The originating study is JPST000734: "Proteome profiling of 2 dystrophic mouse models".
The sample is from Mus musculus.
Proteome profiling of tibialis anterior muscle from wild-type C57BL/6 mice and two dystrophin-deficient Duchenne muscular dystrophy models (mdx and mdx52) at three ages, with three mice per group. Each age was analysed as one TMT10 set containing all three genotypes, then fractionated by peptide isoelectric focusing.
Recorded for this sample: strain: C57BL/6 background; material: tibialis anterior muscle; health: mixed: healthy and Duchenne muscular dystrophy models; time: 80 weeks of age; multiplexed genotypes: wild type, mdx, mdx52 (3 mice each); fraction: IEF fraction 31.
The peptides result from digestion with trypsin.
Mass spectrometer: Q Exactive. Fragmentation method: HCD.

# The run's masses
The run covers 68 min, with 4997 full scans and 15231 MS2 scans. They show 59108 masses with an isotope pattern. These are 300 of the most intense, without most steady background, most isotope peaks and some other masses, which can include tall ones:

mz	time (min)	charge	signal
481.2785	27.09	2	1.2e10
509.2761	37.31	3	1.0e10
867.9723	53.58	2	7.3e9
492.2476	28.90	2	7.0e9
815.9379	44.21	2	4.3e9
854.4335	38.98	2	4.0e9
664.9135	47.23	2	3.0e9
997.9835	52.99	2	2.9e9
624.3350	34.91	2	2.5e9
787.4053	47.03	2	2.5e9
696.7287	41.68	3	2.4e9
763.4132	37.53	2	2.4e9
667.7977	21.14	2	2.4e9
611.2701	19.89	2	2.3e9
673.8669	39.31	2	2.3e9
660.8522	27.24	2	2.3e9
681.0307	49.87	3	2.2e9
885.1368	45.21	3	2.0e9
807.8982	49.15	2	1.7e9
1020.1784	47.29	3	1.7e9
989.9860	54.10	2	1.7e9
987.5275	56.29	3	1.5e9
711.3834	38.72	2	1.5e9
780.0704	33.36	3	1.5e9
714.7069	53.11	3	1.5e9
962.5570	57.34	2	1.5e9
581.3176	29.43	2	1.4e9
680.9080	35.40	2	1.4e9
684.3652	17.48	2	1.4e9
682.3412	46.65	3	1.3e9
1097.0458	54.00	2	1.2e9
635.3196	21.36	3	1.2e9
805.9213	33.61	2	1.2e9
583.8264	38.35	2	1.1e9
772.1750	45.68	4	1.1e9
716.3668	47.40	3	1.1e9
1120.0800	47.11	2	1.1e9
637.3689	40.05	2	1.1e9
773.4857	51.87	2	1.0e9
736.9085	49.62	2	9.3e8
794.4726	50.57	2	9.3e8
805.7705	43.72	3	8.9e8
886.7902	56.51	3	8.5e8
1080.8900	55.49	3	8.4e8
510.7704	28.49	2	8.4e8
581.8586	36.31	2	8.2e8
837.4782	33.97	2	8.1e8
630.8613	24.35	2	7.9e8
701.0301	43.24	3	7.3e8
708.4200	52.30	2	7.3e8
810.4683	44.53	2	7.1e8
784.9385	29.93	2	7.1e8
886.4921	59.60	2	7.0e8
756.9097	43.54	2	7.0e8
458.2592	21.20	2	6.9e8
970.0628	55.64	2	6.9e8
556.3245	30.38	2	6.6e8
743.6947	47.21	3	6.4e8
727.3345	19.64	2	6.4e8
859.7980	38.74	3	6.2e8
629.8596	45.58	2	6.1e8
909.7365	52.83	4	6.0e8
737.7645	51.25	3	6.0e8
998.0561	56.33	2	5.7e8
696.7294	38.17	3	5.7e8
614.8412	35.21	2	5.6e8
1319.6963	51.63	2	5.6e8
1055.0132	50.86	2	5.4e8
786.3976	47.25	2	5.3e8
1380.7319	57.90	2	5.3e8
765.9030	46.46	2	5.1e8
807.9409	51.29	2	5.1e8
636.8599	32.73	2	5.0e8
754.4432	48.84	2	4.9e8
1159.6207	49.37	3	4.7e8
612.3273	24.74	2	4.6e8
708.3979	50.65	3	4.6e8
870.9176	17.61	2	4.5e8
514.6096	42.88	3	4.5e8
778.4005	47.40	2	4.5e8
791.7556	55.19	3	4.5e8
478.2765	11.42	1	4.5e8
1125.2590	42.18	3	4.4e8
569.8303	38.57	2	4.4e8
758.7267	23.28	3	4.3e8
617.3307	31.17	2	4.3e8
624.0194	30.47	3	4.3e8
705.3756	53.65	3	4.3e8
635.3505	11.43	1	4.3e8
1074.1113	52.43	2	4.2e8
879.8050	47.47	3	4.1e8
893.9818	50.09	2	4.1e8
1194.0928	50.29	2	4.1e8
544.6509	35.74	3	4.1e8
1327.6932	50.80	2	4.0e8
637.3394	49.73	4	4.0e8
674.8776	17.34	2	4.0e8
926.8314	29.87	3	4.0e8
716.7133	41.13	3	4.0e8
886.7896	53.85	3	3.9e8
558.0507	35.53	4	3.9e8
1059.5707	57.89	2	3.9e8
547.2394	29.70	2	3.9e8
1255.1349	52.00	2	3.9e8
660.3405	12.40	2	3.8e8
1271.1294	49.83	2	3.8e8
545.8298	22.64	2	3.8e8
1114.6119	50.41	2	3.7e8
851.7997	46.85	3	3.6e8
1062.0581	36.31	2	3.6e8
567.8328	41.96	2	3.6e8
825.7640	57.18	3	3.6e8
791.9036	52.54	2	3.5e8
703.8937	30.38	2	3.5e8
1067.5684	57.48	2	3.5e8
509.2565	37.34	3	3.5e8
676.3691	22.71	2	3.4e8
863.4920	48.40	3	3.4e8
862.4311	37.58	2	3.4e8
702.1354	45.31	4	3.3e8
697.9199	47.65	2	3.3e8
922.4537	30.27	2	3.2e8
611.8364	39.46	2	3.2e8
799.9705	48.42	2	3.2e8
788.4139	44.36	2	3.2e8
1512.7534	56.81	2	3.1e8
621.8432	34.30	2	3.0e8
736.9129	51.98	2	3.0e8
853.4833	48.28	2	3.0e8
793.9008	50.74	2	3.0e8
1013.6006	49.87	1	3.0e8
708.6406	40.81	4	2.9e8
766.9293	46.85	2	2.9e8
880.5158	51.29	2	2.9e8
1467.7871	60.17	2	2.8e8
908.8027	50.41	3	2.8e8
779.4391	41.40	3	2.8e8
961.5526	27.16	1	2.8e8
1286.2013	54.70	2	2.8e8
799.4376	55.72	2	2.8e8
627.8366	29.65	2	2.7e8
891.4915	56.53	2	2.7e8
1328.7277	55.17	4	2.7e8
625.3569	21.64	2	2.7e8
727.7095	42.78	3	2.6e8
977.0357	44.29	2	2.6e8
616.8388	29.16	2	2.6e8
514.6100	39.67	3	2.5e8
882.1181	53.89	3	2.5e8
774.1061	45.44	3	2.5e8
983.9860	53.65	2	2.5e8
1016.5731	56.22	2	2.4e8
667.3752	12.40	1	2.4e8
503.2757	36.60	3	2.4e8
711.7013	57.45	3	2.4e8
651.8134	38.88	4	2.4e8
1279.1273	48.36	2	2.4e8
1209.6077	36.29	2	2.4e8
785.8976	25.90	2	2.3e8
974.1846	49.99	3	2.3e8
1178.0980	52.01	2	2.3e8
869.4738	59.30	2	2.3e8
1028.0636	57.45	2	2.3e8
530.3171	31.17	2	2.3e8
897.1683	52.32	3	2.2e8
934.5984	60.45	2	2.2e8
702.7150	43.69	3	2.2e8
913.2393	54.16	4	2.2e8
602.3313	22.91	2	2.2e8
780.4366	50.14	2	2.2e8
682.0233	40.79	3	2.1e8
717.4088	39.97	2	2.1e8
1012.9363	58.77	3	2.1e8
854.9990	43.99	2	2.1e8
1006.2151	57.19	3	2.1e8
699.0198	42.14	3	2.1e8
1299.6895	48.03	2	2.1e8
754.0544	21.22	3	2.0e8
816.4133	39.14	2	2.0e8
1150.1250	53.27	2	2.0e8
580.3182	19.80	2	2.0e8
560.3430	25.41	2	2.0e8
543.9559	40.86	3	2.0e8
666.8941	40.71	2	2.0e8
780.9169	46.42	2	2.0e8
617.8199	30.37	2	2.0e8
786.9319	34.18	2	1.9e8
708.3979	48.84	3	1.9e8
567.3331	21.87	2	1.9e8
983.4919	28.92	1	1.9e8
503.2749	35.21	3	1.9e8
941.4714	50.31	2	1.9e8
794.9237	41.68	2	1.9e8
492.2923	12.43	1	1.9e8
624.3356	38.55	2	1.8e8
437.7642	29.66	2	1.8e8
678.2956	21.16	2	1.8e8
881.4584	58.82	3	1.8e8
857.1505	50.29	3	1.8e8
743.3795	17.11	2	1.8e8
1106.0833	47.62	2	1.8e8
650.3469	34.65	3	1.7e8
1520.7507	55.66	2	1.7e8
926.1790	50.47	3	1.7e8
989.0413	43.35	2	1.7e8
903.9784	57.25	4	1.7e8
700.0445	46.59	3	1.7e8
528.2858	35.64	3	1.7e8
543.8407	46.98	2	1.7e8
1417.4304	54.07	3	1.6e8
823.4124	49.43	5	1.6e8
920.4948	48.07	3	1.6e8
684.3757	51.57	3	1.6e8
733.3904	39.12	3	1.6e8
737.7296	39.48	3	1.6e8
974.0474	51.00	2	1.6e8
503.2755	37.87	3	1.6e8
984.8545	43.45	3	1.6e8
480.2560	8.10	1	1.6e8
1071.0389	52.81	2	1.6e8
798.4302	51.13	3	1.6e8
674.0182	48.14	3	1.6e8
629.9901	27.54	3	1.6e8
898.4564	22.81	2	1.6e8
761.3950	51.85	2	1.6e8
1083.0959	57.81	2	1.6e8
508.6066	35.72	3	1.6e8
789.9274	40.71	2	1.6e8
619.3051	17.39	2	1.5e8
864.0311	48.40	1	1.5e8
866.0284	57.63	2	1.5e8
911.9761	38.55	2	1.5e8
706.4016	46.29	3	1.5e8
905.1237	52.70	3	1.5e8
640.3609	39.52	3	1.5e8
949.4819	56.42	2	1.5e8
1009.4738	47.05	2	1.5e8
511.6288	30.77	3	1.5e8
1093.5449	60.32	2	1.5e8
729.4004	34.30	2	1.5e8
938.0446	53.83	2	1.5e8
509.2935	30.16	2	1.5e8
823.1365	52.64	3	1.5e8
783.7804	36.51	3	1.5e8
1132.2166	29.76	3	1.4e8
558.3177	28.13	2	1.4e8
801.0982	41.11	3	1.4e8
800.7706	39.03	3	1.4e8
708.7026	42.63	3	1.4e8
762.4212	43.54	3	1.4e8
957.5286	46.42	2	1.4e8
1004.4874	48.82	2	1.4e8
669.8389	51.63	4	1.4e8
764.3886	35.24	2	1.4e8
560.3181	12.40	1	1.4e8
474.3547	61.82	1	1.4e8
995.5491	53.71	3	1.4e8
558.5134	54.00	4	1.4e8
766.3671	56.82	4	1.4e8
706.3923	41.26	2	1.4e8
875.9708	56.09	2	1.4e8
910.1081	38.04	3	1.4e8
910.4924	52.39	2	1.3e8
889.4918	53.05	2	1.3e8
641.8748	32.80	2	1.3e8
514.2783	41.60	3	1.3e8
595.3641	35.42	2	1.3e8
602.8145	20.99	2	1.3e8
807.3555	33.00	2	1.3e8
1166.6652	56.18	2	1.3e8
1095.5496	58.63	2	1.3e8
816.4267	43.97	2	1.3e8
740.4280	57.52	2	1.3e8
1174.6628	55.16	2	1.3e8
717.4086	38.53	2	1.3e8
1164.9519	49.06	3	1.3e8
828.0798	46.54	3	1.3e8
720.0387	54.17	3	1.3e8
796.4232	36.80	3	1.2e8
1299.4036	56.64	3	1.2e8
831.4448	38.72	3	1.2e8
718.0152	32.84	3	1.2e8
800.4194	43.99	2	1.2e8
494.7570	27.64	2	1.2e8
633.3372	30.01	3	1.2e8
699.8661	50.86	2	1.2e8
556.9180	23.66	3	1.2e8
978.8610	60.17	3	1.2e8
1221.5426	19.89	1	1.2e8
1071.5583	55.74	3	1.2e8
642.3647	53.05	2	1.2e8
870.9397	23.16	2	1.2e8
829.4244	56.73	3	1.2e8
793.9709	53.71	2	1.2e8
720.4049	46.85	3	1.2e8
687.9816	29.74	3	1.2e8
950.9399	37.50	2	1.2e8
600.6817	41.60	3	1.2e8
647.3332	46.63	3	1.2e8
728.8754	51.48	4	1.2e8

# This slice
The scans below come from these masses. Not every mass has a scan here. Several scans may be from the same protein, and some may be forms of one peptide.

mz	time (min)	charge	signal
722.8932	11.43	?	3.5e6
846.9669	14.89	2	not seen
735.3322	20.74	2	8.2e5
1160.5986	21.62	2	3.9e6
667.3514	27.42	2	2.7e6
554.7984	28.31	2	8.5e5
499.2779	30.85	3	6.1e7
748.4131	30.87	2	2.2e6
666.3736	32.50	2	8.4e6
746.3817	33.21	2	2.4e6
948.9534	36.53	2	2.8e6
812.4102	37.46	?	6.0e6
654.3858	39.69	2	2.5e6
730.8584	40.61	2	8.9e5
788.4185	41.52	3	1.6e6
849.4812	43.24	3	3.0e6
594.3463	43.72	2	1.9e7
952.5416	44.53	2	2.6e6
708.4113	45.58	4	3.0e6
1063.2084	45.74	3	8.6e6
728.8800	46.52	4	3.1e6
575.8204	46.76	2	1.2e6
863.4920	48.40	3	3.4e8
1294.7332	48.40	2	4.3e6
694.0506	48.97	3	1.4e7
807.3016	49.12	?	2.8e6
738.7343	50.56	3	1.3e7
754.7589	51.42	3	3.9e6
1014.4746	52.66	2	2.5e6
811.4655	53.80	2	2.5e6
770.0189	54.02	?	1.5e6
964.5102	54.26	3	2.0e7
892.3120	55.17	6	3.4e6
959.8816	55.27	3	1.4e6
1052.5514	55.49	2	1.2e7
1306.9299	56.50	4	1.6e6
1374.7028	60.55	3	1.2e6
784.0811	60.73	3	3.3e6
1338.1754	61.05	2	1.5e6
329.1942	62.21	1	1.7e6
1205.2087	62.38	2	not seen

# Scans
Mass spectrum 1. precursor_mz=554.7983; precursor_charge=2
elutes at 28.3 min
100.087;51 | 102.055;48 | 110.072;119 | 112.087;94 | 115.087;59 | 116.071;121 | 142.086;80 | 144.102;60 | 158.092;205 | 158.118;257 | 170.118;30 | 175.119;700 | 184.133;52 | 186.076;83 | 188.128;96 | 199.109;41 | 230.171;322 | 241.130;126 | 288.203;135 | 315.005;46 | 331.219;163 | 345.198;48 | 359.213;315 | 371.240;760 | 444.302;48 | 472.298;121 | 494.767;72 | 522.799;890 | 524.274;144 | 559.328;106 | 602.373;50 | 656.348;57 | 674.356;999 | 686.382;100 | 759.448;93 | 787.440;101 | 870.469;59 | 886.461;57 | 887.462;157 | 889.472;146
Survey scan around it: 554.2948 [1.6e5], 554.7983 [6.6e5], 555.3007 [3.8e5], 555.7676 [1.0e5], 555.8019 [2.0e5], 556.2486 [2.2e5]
Ion assignments:
175.119,y1+
359.213,b1+
472.298,b2+
559.328,b3+
674.356,b4+
787.440,b5+
158.092,y1-NH3+
371.240,y3-CH4SO+
686.382,y6-CH4SO+
656.348,b4-H2O+
331.219,a1+
444.302,a2+
759.448,a5+
522.799,precursor-CH4SO++
102.055,immonium E
112.087,immonium R-NH3
230.171,cleaved tag
Peptide candidates:
  (tmt)-ELSDIM(ox)R [confident, 99%]

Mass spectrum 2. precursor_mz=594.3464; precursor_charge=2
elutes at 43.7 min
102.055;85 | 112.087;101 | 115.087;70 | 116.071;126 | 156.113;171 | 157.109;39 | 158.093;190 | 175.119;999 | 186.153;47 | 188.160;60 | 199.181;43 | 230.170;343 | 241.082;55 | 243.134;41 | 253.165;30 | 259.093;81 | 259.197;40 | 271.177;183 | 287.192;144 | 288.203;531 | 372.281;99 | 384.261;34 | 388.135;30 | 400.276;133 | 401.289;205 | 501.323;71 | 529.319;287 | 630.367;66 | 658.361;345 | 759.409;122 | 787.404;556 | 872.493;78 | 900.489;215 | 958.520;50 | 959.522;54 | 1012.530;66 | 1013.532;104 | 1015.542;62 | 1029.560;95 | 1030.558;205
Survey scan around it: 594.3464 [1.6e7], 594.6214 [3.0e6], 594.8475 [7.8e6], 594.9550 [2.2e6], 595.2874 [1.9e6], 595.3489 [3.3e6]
Ion assignments:
175.119,y1+
288.203,y2+
401.289,y3+
287.192,b1+
400.276,b2+
529.319,b3+
658.361,b4+
787.404,b5+
900.489,b6+
157.109,y1-H2O+
158.093,y1-NH3+
271.177,y2-NH3+
384.261,y3-NH3+
259.197,a1+
372.281,a2+
501.323,a3+
630.367,a4+
759.409,a5+
872.493,a6+
241.082,internal EE-H2O
243.134,internal LE
259.093,internal EE
388.135,internal EEE
102.055,immonium E
112.087,immonium R-NH3
230.170,cleaved tag
Peptide candidates:
  (tmt)-GLEEELLR [confident, 99%]

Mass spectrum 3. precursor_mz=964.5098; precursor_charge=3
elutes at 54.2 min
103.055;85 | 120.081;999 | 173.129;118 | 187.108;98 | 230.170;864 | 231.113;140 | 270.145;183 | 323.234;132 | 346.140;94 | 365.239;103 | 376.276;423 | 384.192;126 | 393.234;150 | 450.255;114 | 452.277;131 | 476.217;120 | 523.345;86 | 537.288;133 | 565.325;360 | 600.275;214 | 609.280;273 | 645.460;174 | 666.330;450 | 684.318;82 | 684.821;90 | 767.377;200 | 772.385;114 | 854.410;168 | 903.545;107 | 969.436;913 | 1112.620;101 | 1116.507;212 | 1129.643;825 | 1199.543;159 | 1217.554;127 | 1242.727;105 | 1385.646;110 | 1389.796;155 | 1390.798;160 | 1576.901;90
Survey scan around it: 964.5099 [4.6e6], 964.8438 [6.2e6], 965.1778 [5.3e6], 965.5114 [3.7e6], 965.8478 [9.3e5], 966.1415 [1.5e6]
Ion assignments:
376.276,y1+
645.460,y3+
323.234,y3++
903.545,y5+
452.277,y5++
1129.643,y7+
565.325,y7++
1242.727,y8+
1389.796,y9+
393.234,b1+
450.255,b2+
537.288,b3+
666.330,b4+
767.377,b5+
854.410,b6+
969.436,b7+
1116.507,b8+
1217.554,b9+
1112.620,y7-NH3+
1199.543,b9-H2O+
1385.646,b11-H2O+
365.239,a1+
187.108,internal VS
120.081,immonium F
230.170,cleaved tag
1390.798,y9+ isotope
Peptide candidates:
  (tmt)-YGSETSDFTVSVFIPEEELRK(tmt) [confident, 99%]

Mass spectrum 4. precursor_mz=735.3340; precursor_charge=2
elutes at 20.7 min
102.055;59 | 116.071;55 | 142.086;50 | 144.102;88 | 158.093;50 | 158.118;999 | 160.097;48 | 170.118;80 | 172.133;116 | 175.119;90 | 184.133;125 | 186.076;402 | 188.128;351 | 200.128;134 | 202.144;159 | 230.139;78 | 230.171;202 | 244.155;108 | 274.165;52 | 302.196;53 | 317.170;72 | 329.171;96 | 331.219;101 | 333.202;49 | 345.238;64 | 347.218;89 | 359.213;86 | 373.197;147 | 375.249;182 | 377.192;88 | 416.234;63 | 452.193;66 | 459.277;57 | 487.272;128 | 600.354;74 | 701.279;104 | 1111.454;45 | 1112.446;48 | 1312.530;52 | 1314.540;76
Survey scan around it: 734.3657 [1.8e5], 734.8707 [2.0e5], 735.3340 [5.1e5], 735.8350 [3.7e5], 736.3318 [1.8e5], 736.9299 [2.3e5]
Ion assignments:
175.119,y1+
452.193,y3+
1111.454,y9+
359.213,b1+
416.234,b2+
487.272,b3+
600.354,b4+
158.093,y1-NH3+
331.219,a1+
459.277,a3+
102.055,immonium E
230.171,cleaved tag
Peptide candidates:
  (tmt)-EGALC(cam)EENM(diox)R [probable, 90%]

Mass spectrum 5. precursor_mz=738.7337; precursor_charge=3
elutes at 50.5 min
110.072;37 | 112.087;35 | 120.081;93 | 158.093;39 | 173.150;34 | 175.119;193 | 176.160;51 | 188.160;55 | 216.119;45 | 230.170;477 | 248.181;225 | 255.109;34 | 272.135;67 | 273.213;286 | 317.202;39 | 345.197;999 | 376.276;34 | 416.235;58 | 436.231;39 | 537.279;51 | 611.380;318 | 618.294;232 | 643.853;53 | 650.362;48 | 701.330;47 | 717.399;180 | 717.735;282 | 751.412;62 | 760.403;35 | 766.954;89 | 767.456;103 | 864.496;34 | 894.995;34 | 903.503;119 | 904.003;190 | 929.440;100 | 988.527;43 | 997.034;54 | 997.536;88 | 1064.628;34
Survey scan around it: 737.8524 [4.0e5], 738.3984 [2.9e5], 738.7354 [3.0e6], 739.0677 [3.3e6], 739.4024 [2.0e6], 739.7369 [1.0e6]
Ion assignments:
175.119,y1+
436.231,y3+
537.279,y4+
650.362,y5+
751.412,y6+
864.496,y7+
611.380,y8++
345.197,b1+
416.235,b2+
618.294,b4+
158.093,y1-NH3+
272.135,y2-NH3+
701.330,b5-CH4SO+
929.440,b7-CH4SO+
317.202,a1+
717.399,precursor-CH4SO+++
112.087,immonium R-NH3
120.081,immonium F
230.170,cleaved tag
717.735,precursor-CH4SO+++ isotope
Peptide candidates:
  (tmt)-N(deam)ASDM(ox)IDK(tmt)LTLTFNR [confident, 99%]

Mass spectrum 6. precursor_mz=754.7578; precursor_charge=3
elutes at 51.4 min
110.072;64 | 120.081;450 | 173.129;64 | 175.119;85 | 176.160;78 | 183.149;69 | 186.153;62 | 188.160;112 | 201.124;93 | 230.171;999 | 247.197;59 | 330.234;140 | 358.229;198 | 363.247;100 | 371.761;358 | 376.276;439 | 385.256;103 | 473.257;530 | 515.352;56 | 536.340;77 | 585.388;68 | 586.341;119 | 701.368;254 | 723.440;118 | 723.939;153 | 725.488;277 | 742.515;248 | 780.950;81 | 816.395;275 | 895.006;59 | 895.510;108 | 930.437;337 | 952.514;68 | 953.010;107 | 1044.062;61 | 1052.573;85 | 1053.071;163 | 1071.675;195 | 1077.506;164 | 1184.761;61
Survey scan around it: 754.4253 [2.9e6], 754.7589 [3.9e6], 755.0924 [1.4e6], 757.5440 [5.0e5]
Ion assignments:
376.276,y1+
742.515,y4+
371.761,y4++
1071.675,y7+
536.340,y7++
1184.761,y8+
723.440,y10++
780.950,y11++
895.006,y13++
952.514,y14++
358.229,b1+
473.257,b2+
586.341,b3+
701.368,b4+
816.395,b5+
930.437,b6+
1077.506,b7+
515.352,y2-NH3+
725.488,y4-NH3+
363.247,y4-NH3++
330.234,a1+
173.129,internal IS-CO
201.124,internal IS
120.081,immonium F
230.171,cleaved tag
723.939,y10++ isotope
895.510,y13++ isotope
953.010,y14++ isotope
Peptide candidates:
  (tmt)-QDLDDNFISLEPLRK(tmt) via the M+1 peak [confident, 99%]

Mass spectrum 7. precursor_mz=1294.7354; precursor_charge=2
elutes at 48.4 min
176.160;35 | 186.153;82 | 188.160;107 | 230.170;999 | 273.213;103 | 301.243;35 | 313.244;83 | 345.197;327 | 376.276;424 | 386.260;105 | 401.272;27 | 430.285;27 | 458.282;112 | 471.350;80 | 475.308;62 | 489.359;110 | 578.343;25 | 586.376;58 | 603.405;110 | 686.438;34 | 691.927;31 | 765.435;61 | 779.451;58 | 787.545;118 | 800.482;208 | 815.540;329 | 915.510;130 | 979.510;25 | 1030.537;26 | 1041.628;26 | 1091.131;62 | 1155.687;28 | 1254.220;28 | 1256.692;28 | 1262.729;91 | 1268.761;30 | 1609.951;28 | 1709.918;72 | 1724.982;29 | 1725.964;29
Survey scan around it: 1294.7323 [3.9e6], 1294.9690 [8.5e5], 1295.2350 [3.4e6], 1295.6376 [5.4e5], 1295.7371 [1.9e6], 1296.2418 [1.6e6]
Ion assignments:
376.276,y1+
489.359,y2+
603.405,y3+
979.510,y6+
345.197,b1+
458.282,b2+
815.540,b3+
1041.628,b5+
1155.687,b6+
1268.761,b7+
1609.951,b10+
1724.982,b11+
471.350,y2-H2O+
586.376,y3-NH3+
686.438,y4-CH4SO+
800.482,y5-CH4SO+
915.510,y6-CH4SO+
1030.537,y7-CH4SO+
1709.918,y13-CH4SO+
430.285,a2+
787.545,a3+
1262.729,precursor-CH4SO++
230.170,cleaved tag
Peptide candidates:
  (tmt)-DLK(tmt)PENILLDDNM(ox)NIK(tmt) [confident, 99%]

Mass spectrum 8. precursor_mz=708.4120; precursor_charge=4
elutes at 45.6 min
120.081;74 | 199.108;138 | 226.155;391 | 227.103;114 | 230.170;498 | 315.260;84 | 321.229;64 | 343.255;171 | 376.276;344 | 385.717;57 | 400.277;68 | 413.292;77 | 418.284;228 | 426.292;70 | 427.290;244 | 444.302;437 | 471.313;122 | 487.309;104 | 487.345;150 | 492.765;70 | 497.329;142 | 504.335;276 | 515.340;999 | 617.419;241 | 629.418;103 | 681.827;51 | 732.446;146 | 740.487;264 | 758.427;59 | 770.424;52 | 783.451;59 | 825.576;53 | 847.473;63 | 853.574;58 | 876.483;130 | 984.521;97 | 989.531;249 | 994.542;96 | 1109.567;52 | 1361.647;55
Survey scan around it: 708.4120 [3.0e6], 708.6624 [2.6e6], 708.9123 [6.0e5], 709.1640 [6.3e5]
Ion assignments:
376.276,y1+
504.335,y2+
617.419,y3+
732.446,y4+
847.473,y5+
994.542,y6+
1109.567,y7+
783.451,y9++
876.483,y11++
989.531,y13++
740.487,b5+
853.574,b6+
427.290,b6++
487.309,y2-NH3+
418.284,b6-H2O++
825.576,a6+
770.424,internal PEGEK(tmt)
120.081,immonium F
230.170,cleaved tag
Peptide candidates:
  LTAPK(tmt)IPEGEK(tmt)VDFDDIQK(tmt) [confident, 99%]

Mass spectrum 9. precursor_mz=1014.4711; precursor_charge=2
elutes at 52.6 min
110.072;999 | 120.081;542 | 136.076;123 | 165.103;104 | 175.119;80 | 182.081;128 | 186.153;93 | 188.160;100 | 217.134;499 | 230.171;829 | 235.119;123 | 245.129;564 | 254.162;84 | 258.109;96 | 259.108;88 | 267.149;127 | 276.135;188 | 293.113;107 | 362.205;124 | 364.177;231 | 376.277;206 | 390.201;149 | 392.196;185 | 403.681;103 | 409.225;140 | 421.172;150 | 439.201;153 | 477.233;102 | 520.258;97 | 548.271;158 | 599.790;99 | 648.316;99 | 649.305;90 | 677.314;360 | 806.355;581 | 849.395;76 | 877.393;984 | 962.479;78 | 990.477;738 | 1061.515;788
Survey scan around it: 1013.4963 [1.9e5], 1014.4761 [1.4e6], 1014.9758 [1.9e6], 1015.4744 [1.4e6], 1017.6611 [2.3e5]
Ion assignments:
182.081,y1+
390.201,b1+
477.233,b2+
548.271,b3+
677.314,b4+
806.355,b5+
877.393,b6+
990.477,b7+
1061.515,b8+
599.790,b9++
648.316,b10++
293.113,y2-H2O+
421.172,y3-H2O+
362.205,a1+
849.395,a6+
962.479,a7+
217.134,internal PF-CO
235.119,internal HP
245.129,internal PF
258.109,internal QE
276.135,internal FQ
392.196,internal PFF
520.258,internal PFFQ
110.072,immonium H
120.081,immonium F
136.076,immonium Y
230.171,cleaved tag
Peptide candidates:
  (tmt)-C(cam)SAEEALAHPFFQEY [confident, 99%]

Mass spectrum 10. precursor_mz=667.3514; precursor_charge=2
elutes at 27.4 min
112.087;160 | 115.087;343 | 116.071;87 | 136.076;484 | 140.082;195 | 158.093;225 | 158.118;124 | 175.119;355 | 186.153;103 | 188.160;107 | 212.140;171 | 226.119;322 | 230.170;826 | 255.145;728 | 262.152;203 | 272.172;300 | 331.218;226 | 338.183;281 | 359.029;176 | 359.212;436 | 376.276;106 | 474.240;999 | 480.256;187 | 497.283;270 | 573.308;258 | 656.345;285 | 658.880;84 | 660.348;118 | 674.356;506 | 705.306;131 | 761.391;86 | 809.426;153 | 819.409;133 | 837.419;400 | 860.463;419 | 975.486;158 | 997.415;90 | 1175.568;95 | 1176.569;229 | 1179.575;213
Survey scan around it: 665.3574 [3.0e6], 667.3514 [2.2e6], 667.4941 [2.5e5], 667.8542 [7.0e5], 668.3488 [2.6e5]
Ion assignments:
175.119,y1+
272.172,y2+
497.283,y4+
660.348,y5+
761.391,y6+
860.463,y7+
975.486,y8+
359.212,b1+
474.240,b2+
573.308,b3+
674.356,b4+
837.419,b5+
158.093,y1-NH3+
255.145,y2-NH3+
480.256,y4-NH3+
656.345,b4-H2O+
819.409,b5-H2O+
331.218,a1+
809.426,a5+
226.119,internal PQ
112.087,immonium R-NH3
136.076,immonium Y
230.170,cleaved tag
Peptide candidates:
  (tmt)-EDVTYPQPR [confident, 99%]

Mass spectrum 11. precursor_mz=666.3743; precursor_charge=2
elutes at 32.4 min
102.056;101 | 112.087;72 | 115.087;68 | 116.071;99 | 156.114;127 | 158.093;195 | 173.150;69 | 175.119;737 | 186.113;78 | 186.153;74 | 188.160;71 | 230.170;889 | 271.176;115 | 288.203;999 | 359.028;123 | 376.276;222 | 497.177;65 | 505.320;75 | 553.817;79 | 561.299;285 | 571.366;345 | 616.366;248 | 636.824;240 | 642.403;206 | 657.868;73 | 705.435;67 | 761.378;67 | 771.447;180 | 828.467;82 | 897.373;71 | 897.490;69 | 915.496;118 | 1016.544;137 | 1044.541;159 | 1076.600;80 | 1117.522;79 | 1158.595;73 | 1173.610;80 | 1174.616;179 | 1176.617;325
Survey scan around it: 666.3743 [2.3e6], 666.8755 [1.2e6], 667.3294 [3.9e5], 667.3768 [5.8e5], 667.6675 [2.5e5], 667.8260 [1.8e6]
Ion assignments:
175.119,y1+
288.203,y2+
561.299,y5+
761.378,y7+
571.366,b2+
642.403,b3+
771.447,b4+
828.467,b5+
915.496,b6+
1044.541,b7+
158.093,y1-NH3+
271.176,y2-NH3+
897.490,b6-H2O+
1016.544,a7+
102.056,immonium E
112.087,immonium R-NH3
230.170,cleaved tag
Peptide candidates:
  (tmt)-LK(succ)AEGSEIR [probable, 90%]

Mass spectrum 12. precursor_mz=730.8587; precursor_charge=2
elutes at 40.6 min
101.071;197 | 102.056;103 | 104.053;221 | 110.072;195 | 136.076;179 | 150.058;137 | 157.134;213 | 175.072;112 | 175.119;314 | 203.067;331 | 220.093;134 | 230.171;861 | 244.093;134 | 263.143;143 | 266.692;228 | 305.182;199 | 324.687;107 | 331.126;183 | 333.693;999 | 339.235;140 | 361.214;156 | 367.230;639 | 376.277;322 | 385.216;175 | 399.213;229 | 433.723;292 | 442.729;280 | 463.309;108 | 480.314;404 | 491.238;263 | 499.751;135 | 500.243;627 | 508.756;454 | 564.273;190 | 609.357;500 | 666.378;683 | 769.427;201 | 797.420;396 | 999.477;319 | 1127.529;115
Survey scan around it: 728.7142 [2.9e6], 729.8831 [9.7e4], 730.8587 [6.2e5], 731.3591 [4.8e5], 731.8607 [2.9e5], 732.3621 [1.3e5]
Ion assignments:
150.058,y1+
263.143,y2+
367.230,b1+
480.314,b2+
609.357,b3+
666.378,b4+
797.420,b5+
399.213,b5++
442.729,b6++
999.477,b7+
500.243,b7++
1127.529,b8+
564.273,b8++
433.723,b6-H2O++
491.238,b7-H2O++
339.235,a1+
769.427,a5+
175.072,internal SD-CO
203.067,internal SD
244.093,internal DQ
331.126,internal SDQ
101.071,immonium Q
102.056,immonium E
104.053,immonium M
110.072,immonium H
230.171,cleaved tag
Peptide candidates:
  (tmt)-HLEGMSDQAIM [confident, 99%]

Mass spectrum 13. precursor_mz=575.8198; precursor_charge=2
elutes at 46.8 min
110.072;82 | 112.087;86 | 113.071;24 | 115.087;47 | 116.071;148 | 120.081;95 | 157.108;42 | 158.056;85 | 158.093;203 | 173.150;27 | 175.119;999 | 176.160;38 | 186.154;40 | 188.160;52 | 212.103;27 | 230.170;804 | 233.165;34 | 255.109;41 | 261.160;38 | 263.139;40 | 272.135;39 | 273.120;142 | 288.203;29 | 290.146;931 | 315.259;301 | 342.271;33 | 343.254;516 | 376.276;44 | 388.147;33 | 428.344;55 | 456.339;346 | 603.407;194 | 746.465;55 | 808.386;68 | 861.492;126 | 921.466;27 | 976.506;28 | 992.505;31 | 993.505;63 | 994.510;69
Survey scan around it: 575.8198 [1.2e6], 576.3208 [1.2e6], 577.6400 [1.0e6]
Ion assignments:
175.119,y1+
290.146,y2+
808.386,y6+
343.254,b1+
456.339,b2+
603.407,b3+
746.465,b4+
861.492,b5+
157.108,y1-H2O+
158.093,y1-NH3+
272.135,y2-H2O+
273.120,y2-NH3+
388.147,y3-NH3+
315.259,a1+
428.344,a2+
233.165,internal IF-CO
261.160,internal IF
112.087,immonium R-NH3
120.081,immonium F
230.170,cleaved tag
Peptide candidates:
  (tmt)-IIFE(me)DDR [probable, 90%]

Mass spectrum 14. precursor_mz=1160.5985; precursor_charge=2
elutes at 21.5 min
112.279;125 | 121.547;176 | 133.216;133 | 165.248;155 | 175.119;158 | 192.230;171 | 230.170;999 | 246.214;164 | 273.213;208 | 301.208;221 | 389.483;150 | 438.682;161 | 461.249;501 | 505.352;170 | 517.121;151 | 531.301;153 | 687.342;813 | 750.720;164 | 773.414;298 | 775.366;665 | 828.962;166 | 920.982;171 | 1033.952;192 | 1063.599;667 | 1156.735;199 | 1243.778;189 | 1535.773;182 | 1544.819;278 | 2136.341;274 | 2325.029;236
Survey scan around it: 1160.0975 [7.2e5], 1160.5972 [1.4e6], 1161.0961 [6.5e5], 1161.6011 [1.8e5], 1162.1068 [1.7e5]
Ion assignments:
175.119,y1+
461.249,y4+
687.342,y6+
1544.819,y12+
301.208,b1+
531.301,b3+
775.366,b5+
920.982,b13-H2O++
273.213,a1+
230.170,cleaved tag
Peptide candidates:
  (tmt)-ATEEDGSEQK(tmt)VPEATNR via the M+1 peak [probable, 90%]

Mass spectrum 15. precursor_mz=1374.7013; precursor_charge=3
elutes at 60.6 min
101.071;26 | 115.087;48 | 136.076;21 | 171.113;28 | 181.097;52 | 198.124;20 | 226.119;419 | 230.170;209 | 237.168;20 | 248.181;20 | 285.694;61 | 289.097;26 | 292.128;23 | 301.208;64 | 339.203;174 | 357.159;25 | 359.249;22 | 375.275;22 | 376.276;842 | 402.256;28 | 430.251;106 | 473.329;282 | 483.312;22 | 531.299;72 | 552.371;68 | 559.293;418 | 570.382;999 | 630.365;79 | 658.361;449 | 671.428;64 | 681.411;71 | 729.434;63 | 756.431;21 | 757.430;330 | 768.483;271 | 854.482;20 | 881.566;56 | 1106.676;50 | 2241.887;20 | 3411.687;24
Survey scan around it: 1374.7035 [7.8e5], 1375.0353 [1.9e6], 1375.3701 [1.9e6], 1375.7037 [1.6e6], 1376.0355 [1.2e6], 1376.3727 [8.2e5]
Ion assignments:
376.276,y1+
473.329,y2+
237.168,y2++
570.382,y3+
285.694,y3++
671.428,y4+
768.483,y5+
881.566,y6+
1106.676,y8+
301.208,b1+
430.251,b2+
559.293,b3+
658.361,b4+
757.430,b5+
854.482,b6+
359.249,y1-NH3+
552.371,y3-H2O+
402.256,a2+
531.299,a3+
630.365,a4+
729.434,a5+
171.113,internal GL
198.124,internal PQ-CO
226.119,internal PQ
289.097,internal C(cam)Q
292.128,internal YQ
339.203,internal PQL
357.159,internal MPQ
101.071,immonium Q
136.076,immonium Y
230.170,cleaved tag
Peptide candidates:
  (tmt)-AEEVVPPAMYQFSQYVC(cam)QQTGLEMPQLPTPPK(tmt) [probable, 90%]

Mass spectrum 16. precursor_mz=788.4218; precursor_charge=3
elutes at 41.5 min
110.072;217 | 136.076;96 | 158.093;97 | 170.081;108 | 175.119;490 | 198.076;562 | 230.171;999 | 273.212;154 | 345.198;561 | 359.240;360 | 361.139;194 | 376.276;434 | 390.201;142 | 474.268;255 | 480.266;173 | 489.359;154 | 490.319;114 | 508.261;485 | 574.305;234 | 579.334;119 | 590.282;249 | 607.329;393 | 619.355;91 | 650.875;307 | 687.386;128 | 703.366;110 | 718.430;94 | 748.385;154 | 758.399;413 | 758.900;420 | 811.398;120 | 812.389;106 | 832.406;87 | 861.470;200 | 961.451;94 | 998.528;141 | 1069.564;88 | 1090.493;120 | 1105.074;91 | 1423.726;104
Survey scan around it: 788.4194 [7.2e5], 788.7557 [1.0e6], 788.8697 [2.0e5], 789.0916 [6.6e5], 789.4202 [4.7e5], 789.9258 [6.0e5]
Ion assignments:
376.276,y1+
490.319,y2+
718.430,y4+
650.875,y9++
345.198,b1+
508.261,b2+
607.329,b3+
758.900,b11++
480.266,a2+
579.334,a3+
136.076,immonium Y
230.171,cleaved tag
Peptide candidates:
  (tmt)-DYVPTE(me)DSPRLEVENK(tmt) [likely, 70%]
  (tmt)-DYVPTED(me)SPRLEVENK(tmt) [unlikely, 15%]
These differ only in where the modification sits.

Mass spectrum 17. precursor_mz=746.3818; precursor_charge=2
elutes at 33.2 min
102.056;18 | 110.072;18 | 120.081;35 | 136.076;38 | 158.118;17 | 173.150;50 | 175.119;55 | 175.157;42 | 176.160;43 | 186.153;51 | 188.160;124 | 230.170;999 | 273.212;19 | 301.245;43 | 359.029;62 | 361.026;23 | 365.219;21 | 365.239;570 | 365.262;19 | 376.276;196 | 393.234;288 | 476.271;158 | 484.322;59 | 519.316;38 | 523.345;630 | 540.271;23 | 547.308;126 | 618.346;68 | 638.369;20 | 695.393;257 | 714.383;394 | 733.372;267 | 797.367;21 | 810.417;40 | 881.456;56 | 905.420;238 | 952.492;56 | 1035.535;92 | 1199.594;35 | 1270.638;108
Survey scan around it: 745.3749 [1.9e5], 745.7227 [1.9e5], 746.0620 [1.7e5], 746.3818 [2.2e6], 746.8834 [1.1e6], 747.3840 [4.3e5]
Ion assignments:
376.276,y1+
523.345,y2+
638.369,y3+
695.393,y4+
810.417,y5+
881.456,y6+
952.492,y7+
393.234,b1+
540.271,b2+
797.367,b5+
1035.535,y8-CH4SO+
476.271,b2-CH4SO+
547.308,b3-CH4SO+
618.346,b4-CH4SO+
733.372,b5-CH4SO+
905.420,b7-CH4SO+
365.239,a1+
714.383,precursor-CH4SO++
120.081,immonium F
136.076,immonium Y
230.170,cleaved tag
Peptide candidates:
  (tmt)-YM(ox)AADGDFK(tmt) [confident, 99%]

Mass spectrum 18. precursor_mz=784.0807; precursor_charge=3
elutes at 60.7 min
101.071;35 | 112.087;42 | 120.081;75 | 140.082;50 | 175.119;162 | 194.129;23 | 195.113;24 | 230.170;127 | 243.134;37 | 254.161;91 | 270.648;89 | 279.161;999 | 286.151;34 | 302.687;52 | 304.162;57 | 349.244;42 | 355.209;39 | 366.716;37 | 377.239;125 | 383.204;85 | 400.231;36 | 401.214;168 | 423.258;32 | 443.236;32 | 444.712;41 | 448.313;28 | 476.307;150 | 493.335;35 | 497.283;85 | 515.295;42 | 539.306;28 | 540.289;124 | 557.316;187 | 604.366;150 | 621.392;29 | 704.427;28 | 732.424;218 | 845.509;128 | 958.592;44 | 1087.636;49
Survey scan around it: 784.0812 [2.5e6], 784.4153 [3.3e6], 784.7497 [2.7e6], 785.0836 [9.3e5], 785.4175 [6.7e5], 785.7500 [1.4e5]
Ion assignments:
175.119,y1+
304.162,y2+
557.316,y4+
279.161,y4++
444.712,y7++
377.239,b1+
476.307,b2+
604.366,b3+
732.424,b4+
845.509,b5+
958.592,b6+
1087.636,b7+
286.151,y2-H2O+
443.236,y3-NH3+
539.306,y4-H2O+
540.289,y4-NH3+
270.648,y4-NH3++
349.244,a1+
448.313,a2+
704.427,a4+
243.134,internal LE
254.161,internal PR
383.204,internal PRE
101.071,immonium Q
112.087,immonium R-NH3
120.081,immonium F
230.170,cleaved tag
Peptide candidates:
  (tmt)-FVQQLLELFDSEDPRER [confident, 99%]

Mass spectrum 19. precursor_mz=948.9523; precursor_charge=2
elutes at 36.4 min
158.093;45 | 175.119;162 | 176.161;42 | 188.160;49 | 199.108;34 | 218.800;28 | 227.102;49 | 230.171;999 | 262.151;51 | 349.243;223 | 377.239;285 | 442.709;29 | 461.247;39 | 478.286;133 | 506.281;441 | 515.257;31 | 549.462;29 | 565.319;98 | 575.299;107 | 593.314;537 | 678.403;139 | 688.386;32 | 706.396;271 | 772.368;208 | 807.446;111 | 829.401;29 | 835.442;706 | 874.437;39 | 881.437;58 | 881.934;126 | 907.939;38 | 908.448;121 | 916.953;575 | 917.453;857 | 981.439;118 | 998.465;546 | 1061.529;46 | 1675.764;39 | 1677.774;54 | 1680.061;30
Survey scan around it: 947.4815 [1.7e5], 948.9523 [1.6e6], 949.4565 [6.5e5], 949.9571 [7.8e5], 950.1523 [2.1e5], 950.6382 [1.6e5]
Ion assignments:
175.119,y1+
262.151,y2+
461.247,y4+
377.239,b1+
506.281,b2+
593.314,b3+
706.396,b4+
835.442,b5+
1061.529,b7+
158.093,y1-NH3+
772.368,y7-CH4SO+
998.465,y9-CH4SO+
688.386,b4-H2O+
349.243,a1+
478.286,a2+
565.319,a3+
678.403,a4+
807.446,a5+
916.953,precursor-CH4SO++
199.108,internal EP-CO
227.102,internal EP
230.171,cleaved tag
917.453,precursor-CH4SO++ isotope
Peptide candidates:
  (tmt)-FESLEPEM(ox)NNQASR [confident, 99%]

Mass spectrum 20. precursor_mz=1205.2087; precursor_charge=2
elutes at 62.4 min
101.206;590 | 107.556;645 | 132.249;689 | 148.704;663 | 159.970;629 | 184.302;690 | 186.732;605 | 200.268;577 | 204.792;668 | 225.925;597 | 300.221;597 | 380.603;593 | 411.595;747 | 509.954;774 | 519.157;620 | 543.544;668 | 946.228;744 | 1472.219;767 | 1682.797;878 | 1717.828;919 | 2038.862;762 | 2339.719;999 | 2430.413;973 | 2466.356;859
Ion assignments: -
Peptide candidates: no confident match

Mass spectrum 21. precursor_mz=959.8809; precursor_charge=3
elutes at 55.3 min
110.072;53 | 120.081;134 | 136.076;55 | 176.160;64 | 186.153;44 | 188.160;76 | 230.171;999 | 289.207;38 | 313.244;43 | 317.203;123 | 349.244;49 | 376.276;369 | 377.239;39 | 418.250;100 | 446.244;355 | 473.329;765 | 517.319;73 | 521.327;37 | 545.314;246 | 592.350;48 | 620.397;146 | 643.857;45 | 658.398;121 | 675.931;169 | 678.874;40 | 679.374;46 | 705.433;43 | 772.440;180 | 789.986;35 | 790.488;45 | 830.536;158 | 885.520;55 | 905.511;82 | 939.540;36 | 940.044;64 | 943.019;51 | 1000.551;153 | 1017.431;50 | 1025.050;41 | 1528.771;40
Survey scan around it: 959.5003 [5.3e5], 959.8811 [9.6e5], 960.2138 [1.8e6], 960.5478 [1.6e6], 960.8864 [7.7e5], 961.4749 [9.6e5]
Ion assignments:
376.276,y1+
473.329,y2+
620.397,y3+
830.536,y5+
675.931,y7++
789.986,y9++
939.540,y12++
317.203,b1+
446.244,b2+
545.314,b3+
658.398,b4+
772.440,b5+
885.520,b6+
1000.551,b7+
943.019,b13++
289.207,a1+
418.250,a2+
517.319,a3+
521.327,internal K(tmt)Y
120.081,immonium F
136.076,immonium Y
230.171,cleaved tag
790.488,y9++ isotope
940.044,y12++ isotope
Peptide candidates:
  (tmt)-SEVLNIDSPDLDK(tmt)YPLFPK(tmt) [confident, 99%]

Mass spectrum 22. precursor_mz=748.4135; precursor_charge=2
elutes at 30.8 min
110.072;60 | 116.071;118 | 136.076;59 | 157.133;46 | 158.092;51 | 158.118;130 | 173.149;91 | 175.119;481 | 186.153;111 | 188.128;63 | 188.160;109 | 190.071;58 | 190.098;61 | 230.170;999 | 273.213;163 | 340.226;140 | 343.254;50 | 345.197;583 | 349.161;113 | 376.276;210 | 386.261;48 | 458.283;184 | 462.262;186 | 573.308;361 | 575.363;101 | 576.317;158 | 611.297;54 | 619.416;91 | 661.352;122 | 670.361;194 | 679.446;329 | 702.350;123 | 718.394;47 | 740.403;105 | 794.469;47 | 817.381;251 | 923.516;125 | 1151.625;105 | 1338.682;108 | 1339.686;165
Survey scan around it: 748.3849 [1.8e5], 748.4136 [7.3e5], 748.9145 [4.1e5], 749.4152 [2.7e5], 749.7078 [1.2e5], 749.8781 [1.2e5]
Ion assignments:
175.119,y1+
679.446,y3+
794.469,y4+
923.516,y5+
462.262,y5++
1151.625,y7+
576.317,y7++
345.197,b1+
458.283,b2+
573.308,b3+
702.350,b4+
817.381,b5+
661.352,b7++
158.092,y1-NH3+
230.170,cleaved tag
Peptide candidates:
  (tmt)-DIDEDFK(tmt)R [confident, 99%]

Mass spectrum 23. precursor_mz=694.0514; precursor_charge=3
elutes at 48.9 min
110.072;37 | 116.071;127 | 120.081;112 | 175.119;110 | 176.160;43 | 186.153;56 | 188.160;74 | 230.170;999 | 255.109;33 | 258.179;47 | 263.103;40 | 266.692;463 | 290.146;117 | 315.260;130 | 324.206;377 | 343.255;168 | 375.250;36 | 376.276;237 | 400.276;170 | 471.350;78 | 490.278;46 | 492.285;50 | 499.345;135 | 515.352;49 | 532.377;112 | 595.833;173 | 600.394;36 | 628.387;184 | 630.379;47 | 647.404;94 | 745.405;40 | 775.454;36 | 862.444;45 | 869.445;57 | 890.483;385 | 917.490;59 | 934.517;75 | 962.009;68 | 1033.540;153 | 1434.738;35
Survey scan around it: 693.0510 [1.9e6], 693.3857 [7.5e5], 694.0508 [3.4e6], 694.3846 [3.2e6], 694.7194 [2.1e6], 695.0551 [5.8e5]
Ion assignments:
376.276,y1+
532.377,y2+
266.692,y2++
647.404,y3+
324.206,y3++
934.517,y6+
595.833,y8++
869.445,y13++
343.255,b1+
400.276,b2+
499.345,b3+
628.387,b4+
775.454,b5+
890.483,b6+
1033.540,b7+
515.352,y2-NH3+
258.179,y2-NH3++
630.379,y3-NH3+
745.405,y4-NH3+
917.490,y6-NH3+
1434.738,y10-H2O+
315.260,a1+
471.350,a3+
600.394,a4+
263.103,internal FD
120.081,immonium F
230.170,cleaved tag
Peptide candidates:
  (tmt)-LGVEFDE(me)ITADDRK(tmt) [probable, 90%]

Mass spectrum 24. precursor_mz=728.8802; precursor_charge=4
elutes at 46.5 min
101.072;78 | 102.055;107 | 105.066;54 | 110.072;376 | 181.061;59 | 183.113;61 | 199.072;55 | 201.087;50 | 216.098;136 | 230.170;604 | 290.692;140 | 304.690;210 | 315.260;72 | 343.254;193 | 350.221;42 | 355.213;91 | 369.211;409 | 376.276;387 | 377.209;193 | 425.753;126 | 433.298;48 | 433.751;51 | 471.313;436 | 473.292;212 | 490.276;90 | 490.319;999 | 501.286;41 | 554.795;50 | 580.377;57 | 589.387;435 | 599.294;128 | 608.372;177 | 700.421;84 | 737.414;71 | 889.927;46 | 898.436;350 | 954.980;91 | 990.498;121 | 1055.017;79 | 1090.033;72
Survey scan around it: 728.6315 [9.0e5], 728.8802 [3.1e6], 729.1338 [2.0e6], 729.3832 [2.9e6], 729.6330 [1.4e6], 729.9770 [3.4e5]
Ion assignments: -
Peptide candidates: unknown

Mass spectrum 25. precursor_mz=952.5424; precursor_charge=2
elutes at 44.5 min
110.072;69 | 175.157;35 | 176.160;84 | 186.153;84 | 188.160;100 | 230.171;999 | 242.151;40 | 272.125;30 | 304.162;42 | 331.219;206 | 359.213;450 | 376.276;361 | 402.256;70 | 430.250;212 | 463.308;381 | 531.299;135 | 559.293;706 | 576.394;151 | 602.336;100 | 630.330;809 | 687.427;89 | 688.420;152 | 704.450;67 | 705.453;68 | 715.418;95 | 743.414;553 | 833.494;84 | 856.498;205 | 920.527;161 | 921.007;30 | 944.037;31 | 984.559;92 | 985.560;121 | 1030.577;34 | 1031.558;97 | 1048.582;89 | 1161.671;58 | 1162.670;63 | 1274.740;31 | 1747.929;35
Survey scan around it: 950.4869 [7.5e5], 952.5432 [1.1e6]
Ion assignments:
376.276,y1+
463.308,y2+
576.394,y3+
704.450,y4+
833.494,y5+
920.527,y6+
1048.582,y7+
1161.671,y8+
359.213,b1+
430.250,b2+
559.293,b3+
630.330,b4+
743.414,b5+
856.498,b6+
984.559,b7+
687.427,y4-NH3+
1030.577,y7-H2O+
1031.558,y7-NH3+
331.219,a1+
402.256,a2+
531.299,a3+
602.336,a4+
715.418,a5+
944.037,precursor-NH3++
242.151,internal IQ
272.125,internal AEA
230.171,cleaved tag
1162.670,y8+ isotope
Peptide candidates:
  (tmt)-EAEALIQSEQLSK(tmt) [confident, 99%]

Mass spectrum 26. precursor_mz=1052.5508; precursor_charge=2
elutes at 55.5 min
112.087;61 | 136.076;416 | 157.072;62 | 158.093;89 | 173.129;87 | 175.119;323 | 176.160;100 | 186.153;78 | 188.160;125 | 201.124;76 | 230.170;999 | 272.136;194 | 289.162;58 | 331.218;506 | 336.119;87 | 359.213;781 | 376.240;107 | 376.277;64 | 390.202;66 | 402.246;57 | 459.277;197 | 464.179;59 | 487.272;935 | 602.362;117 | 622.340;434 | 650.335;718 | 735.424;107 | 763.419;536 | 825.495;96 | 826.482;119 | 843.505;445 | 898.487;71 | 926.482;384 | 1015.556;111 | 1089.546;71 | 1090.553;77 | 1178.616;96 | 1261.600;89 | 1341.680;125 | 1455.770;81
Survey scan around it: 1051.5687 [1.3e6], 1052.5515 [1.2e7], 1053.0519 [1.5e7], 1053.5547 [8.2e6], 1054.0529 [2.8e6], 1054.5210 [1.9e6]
Ion assignments:
175.119,y1+
289.162,y2+
402.246,y3+
602.362,y5+
843.505,y7+
1015.556,y9+
1178.616,y10+
1341.680,y11+
359.213,b1+
487.272,b2+
650.335,b3+
763.419,b4+
926.482,b5+
1089.546,b6+
1261.600,b8+
158.093,y1-NH3+
272.136,y2-NH3+
825.495,y7-H2O+
826.482,y7-NH3+
331.218,a1+
459.277,a2+
622.340,a3+
735.424,a4+
898.487,a5+
173.129,internal LS-CO
201.124,internal LS
336.119,internal YGD
464.179,internal YGDQ
112.087,immonium R-NH3
136.076,immonium Y
230.170,cleaved tag
1090.553,b6+ isotope
Peptide candidates:
  (tmt)-EQYLYYGDQLLSLNR [confident, 99%]

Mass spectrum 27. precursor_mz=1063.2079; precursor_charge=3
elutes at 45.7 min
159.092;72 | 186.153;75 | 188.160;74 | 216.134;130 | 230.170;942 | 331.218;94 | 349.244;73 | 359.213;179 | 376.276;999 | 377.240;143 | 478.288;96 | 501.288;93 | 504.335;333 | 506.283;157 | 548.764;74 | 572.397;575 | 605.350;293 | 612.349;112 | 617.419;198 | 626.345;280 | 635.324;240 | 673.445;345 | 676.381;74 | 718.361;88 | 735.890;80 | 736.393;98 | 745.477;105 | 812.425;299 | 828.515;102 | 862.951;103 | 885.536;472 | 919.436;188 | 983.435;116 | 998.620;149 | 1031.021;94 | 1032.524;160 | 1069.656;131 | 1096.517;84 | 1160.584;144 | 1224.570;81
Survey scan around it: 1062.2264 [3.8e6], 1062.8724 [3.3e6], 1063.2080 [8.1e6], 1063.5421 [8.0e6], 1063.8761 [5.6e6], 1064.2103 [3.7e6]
Ion assignments:
376.276,y1+
572.397,y3+
673.445,y4+
919.436,y14++
377.240,b1+
605.350,b3+
626.345,b6++
812.425,b10++
862.951,b11++
349.244,a1+
159.092,immonium W
230.170,cleaved tag
Peptide candidates:
  (tmt)-FIDK(tmt)C(cam)EVGTDTWSQC(cam)NDTPVK(tmt) [probable, 90%]

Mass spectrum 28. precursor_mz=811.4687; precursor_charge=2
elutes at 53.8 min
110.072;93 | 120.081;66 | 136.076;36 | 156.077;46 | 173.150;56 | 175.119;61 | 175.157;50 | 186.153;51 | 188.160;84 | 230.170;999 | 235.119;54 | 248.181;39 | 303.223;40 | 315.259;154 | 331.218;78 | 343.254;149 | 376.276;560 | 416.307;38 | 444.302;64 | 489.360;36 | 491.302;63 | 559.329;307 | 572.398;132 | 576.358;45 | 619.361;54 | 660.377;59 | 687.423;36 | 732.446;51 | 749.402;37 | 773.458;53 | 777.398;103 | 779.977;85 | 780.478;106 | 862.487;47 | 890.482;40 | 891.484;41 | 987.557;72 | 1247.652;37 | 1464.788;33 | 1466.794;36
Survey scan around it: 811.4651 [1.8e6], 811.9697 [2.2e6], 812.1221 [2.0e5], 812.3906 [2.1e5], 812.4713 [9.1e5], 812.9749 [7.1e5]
Ion assignments:
376.276,y1+
491.302,y2+
619.361,y3+
732.446,y4+
343.254,b1+
444.302,b2+
559.329,b3+
777.398,b4+
890.482,b5+
315.259,a1+
416.307,a2+
749.402,a4+
862.487,a5+
230.170,cleaved tag
891.484,b5+ isotope
Peptide candidates:
  (tmt)-ITDW(diox)ILQDK(tmt) [probable, 90%]

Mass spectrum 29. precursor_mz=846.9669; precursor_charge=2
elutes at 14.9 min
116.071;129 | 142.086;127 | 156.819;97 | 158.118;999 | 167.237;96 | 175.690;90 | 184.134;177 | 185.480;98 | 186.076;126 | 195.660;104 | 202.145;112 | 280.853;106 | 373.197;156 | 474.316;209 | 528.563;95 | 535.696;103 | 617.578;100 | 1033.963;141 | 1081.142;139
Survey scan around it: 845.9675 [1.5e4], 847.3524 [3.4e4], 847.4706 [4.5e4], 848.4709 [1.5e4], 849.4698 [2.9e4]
Ion assignments: -
Peptide candidates: not identified

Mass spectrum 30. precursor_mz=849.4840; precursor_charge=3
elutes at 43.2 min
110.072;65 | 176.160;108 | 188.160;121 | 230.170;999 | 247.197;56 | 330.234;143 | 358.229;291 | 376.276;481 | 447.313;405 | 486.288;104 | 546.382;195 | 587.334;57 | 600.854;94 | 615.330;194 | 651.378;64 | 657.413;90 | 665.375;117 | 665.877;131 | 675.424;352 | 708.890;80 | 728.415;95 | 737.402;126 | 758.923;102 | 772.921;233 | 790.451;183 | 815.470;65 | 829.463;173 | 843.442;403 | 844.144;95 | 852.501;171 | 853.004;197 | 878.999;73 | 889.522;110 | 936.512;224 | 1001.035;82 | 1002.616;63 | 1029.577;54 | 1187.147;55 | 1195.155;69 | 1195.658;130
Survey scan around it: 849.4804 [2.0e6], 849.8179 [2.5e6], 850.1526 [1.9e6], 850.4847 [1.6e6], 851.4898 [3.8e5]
Ion assignments:
376.276,y1+
447.313,y2+
546.382,y3+
675.424,y4+
790.451,y5+
889.522,y6+
852.501,y12++
358.229,b1+
486.288,b2+
615.330,b3+
728.415,b4+
843.442,b5+
600.854,b6++
665.375,b7++
708.890,b8++
737.402,b9++
772.921,b10++
829.463,b11++
878.999,b12++
936.512,b13++
1001.035,b14++
657.413,y4-H2O+
330.234,a1+
587.334,a3+
230.170,cleaved tag
665.877,b7++ isotope
853.004,y12++ isotope
Peptide candidates:
  (tmt)-QQELDK(tmt)ESGALVDEVAK(tmt) [confident, 99%]

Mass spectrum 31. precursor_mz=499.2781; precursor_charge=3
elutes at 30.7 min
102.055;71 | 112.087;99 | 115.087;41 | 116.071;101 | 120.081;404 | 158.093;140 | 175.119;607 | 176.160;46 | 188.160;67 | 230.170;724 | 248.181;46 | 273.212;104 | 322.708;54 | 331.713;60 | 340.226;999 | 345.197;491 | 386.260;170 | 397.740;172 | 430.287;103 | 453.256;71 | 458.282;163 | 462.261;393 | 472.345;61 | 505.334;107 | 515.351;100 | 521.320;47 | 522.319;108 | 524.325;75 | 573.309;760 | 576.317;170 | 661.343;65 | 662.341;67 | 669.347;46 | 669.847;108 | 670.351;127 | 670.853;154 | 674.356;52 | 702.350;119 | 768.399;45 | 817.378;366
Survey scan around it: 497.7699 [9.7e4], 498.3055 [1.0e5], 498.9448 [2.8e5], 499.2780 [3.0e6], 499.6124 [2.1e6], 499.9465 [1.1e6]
The same neutral mass as scan 22, in a different charge state and at about the same time. Shared peaks include scan 22's b1+, b2+, b3+, b4+, b5+, y1+, y5++ and y7++.
Ion assignments:
175.119,y1+
340.226,y3++
397.740,y4++
462.261,y5++
576.317,y7++
345.197,b1+
458.282,b2+
573.309,b3+
702.350,b4+
817.378,b5+
158.093,y1-NH3+
515.351,y2-NH3+
331.713,y3-NH3++
453.256,y5-H2O++
430.287,a2+
674.356,a4+
505.334,internal FK(tmt)
102.055,immonium E
112.087,immonium R-NH3
120.081,immonium F
230.170,cleaved tag
Peptide candidates:
  (tmt)-DIDEDFK(tmt)R [confident, 99%]

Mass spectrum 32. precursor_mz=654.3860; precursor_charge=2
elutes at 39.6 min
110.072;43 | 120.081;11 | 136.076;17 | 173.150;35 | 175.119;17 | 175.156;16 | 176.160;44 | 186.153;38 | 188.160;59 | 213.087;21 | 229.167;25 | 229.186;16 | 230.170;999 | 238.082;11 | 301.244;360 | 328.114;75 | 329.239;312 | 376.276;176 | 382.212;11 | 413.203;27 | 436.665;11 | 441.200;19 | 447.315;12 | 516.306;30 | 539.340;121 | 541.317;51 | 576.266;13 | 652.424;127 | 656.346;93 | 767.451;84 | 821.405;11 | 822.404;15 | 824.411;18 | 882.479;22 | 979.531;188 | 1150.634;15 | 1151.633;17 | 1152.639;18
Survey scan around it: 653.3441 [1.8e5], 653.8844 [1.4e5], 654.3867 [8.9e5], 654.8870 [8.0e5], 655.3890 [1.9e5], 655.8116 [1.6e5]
Ion assignments:
376.276,y1+
539.340,y2+
652.424,y3+
767.451,y4+
882.479,y5+
979.531,y6+
329.239,b1+
541.317,b3+
656.346,b4+
301.244,a1+
213.087,internal PD
328.114,internal PDD
441.200,internal PDDI
136.076,immonium Y
230.170,cleaved tag
Peptide candidates:
  (tmt)-VPDDIYK(tmt) [confident, 99%]

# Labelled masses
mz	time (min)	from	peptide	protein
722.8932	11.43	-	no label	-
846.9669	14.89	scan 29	no label	-
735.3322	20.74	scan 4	(tmt)-EGALC(cam)EENM(diox)R	Eef2
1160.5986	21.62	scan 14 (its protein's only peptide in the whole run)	(tmt)-ATEEDGSEQK(tmt)VPEATNR via the M+1 peak	Serpinc1 (rests on one peptide)
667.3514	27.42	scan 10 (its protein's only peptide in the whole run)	(tmt)-EDVTYPQPR	Alkbh3 (rests on one peptide)
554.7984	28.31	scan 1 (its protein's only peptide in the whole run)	(tmt)-ELSDIM(ox)R	Dock9 (rests on one peptide)
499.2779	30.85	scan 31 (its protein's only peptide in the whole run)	(tmt)-DIDEDFK(tmt)R	Atl2 (rests on one peptide)
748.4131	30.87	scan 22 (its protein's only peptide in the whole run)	(tmt)-DIDEDFK(tmt)R	Atl2 (rests on one peptide)
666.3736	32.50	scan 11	(tmt)-LK(succ)AEGSEIR	P4hb
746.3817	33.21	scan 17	(tmt)-YM(ox)AADGDFK(tmt)	Lgals1
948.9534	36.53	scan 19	(tmt)-FESLEPEM(ox)NNQASR	Sptbn1
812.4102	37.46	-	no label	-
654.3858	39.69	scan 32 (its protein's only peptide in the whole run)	(tmt)-VPDDIYK(tmt)	Psmd2 (rests on one peptide)
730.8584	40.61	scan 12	(tmt)-HLEGMSDQAIM	Pgam2
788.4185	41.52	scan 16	(tmt)-DYVPTE(me)DSPRLEVENK(tmt) (site uncertain)	Myom1
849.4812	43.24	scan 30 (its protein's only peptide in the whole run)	(tmt)-QQELDK(tmt)ESGALVDEVAK(tmt)	Metap2 (rests on one peptide)
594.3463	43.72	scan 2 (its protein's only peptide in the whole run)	(tmt)-GLEEELLR	Tcea3 (rests on one peptide)
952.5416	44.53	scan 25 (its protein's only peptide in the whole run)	(tmt)-EAEALIQSEQLSK(tmt)	Ifit1 (rests on one peptide)
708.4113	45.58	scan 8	LTAPK(tmt)IPEGEK(tmt)VDFDDIQK(tmt)	Tnnt3
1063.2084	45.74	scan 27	(tmt)-FIDK(tmt)C(cam)EVGTDTWSQC(cam)NDTPVK(tmt)	Myom1
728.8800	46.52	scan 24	no label	-
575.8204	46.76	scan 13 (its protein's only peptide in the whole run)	(tmt)-IIFE(me)DDR	Hint1 (rests on one peptide)
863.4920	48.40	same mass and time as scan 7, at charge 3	(tmt)-DLK(tmt)PENILLDDNM(ox)NIK(tmt)	Phkg1
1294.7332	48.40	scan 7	(tmt)-DLK(tmt)PENILLDDNM(ox)NIK(tmt)	Phkg1
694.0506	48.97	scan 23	(tmt)-LGVEFDE(me)ITADDRK(tmt)	Fabp4
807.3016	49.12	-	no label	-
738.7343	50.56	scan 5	(tmt)-N(deam)ASDM(ox)IDK(tmt)LTLTFNR	Atp5f1c
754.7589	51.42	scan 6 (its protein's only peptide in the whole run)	(tmt)-QDLDDNFISLEPLRK(tmt) via the M+1 peak	Ifit1 (rests on one peptide)
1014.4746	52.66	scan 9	(tmt)-C(cam)SAEEALAHPFFQEY	Phkg1
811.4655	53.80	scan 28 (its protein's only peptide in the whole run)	(tmt)-ITDW(diox)ILQDK(tmt)	Tap1 (rests on one peptide)
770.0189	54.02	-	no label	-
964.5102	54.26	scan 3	(tmt)-YGSETSDFTVSVFIPEEELRK(tmt)	Myom1
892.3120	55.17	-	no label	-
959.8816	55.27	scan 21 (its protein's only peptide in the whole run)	(tmt)-SEVLNIDSPDLDK(tmt)YPLFPK(tmt)	Tyw5 (rests on one peptide)
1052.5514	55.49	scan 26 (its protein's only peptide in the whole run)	(tmt)-EQYLYYGDQLLSLNR	Tpsb2 (rests on one peptide)
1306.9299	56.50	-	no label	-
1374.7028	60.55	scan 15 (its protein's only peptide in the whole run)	(tmt)-AEEVVPPAMYQFSQYVC(cam)QQTGLEMPQLPTPPK(tmt)	Micos13 (rests on one peptide)
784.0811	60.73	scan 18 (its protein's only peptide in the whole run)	(tmt)-FVQQLLELFDSEDPRER	Ppp2r5a (rests on one peptide)
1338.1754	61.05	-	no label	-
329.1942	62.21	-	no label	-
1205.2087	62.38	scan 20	no label	-

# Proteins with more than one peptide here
- Scans 3, 16 and 27: 3 peptides of Myomesin-1 (Myom1, Q62234). These scans cover residues 525-545, 1156-1171 and 1634-1654 of its 1667 residues.
- Scans 6 and 25: 2 peptides of Antiviral innate immune response effector IFIT1 (Ifit1, Q64282). These scans cover residues 77-89 and 185-199 of its 463 residues.
- Scans 7 and 9: 2 peptides of Phosphorylase b kinase gamma catalytic chain, skeletal muscle/heart isoform (Phkg1, P07934). These scans cover residues 150-165 and 277-291 of its 388 residues.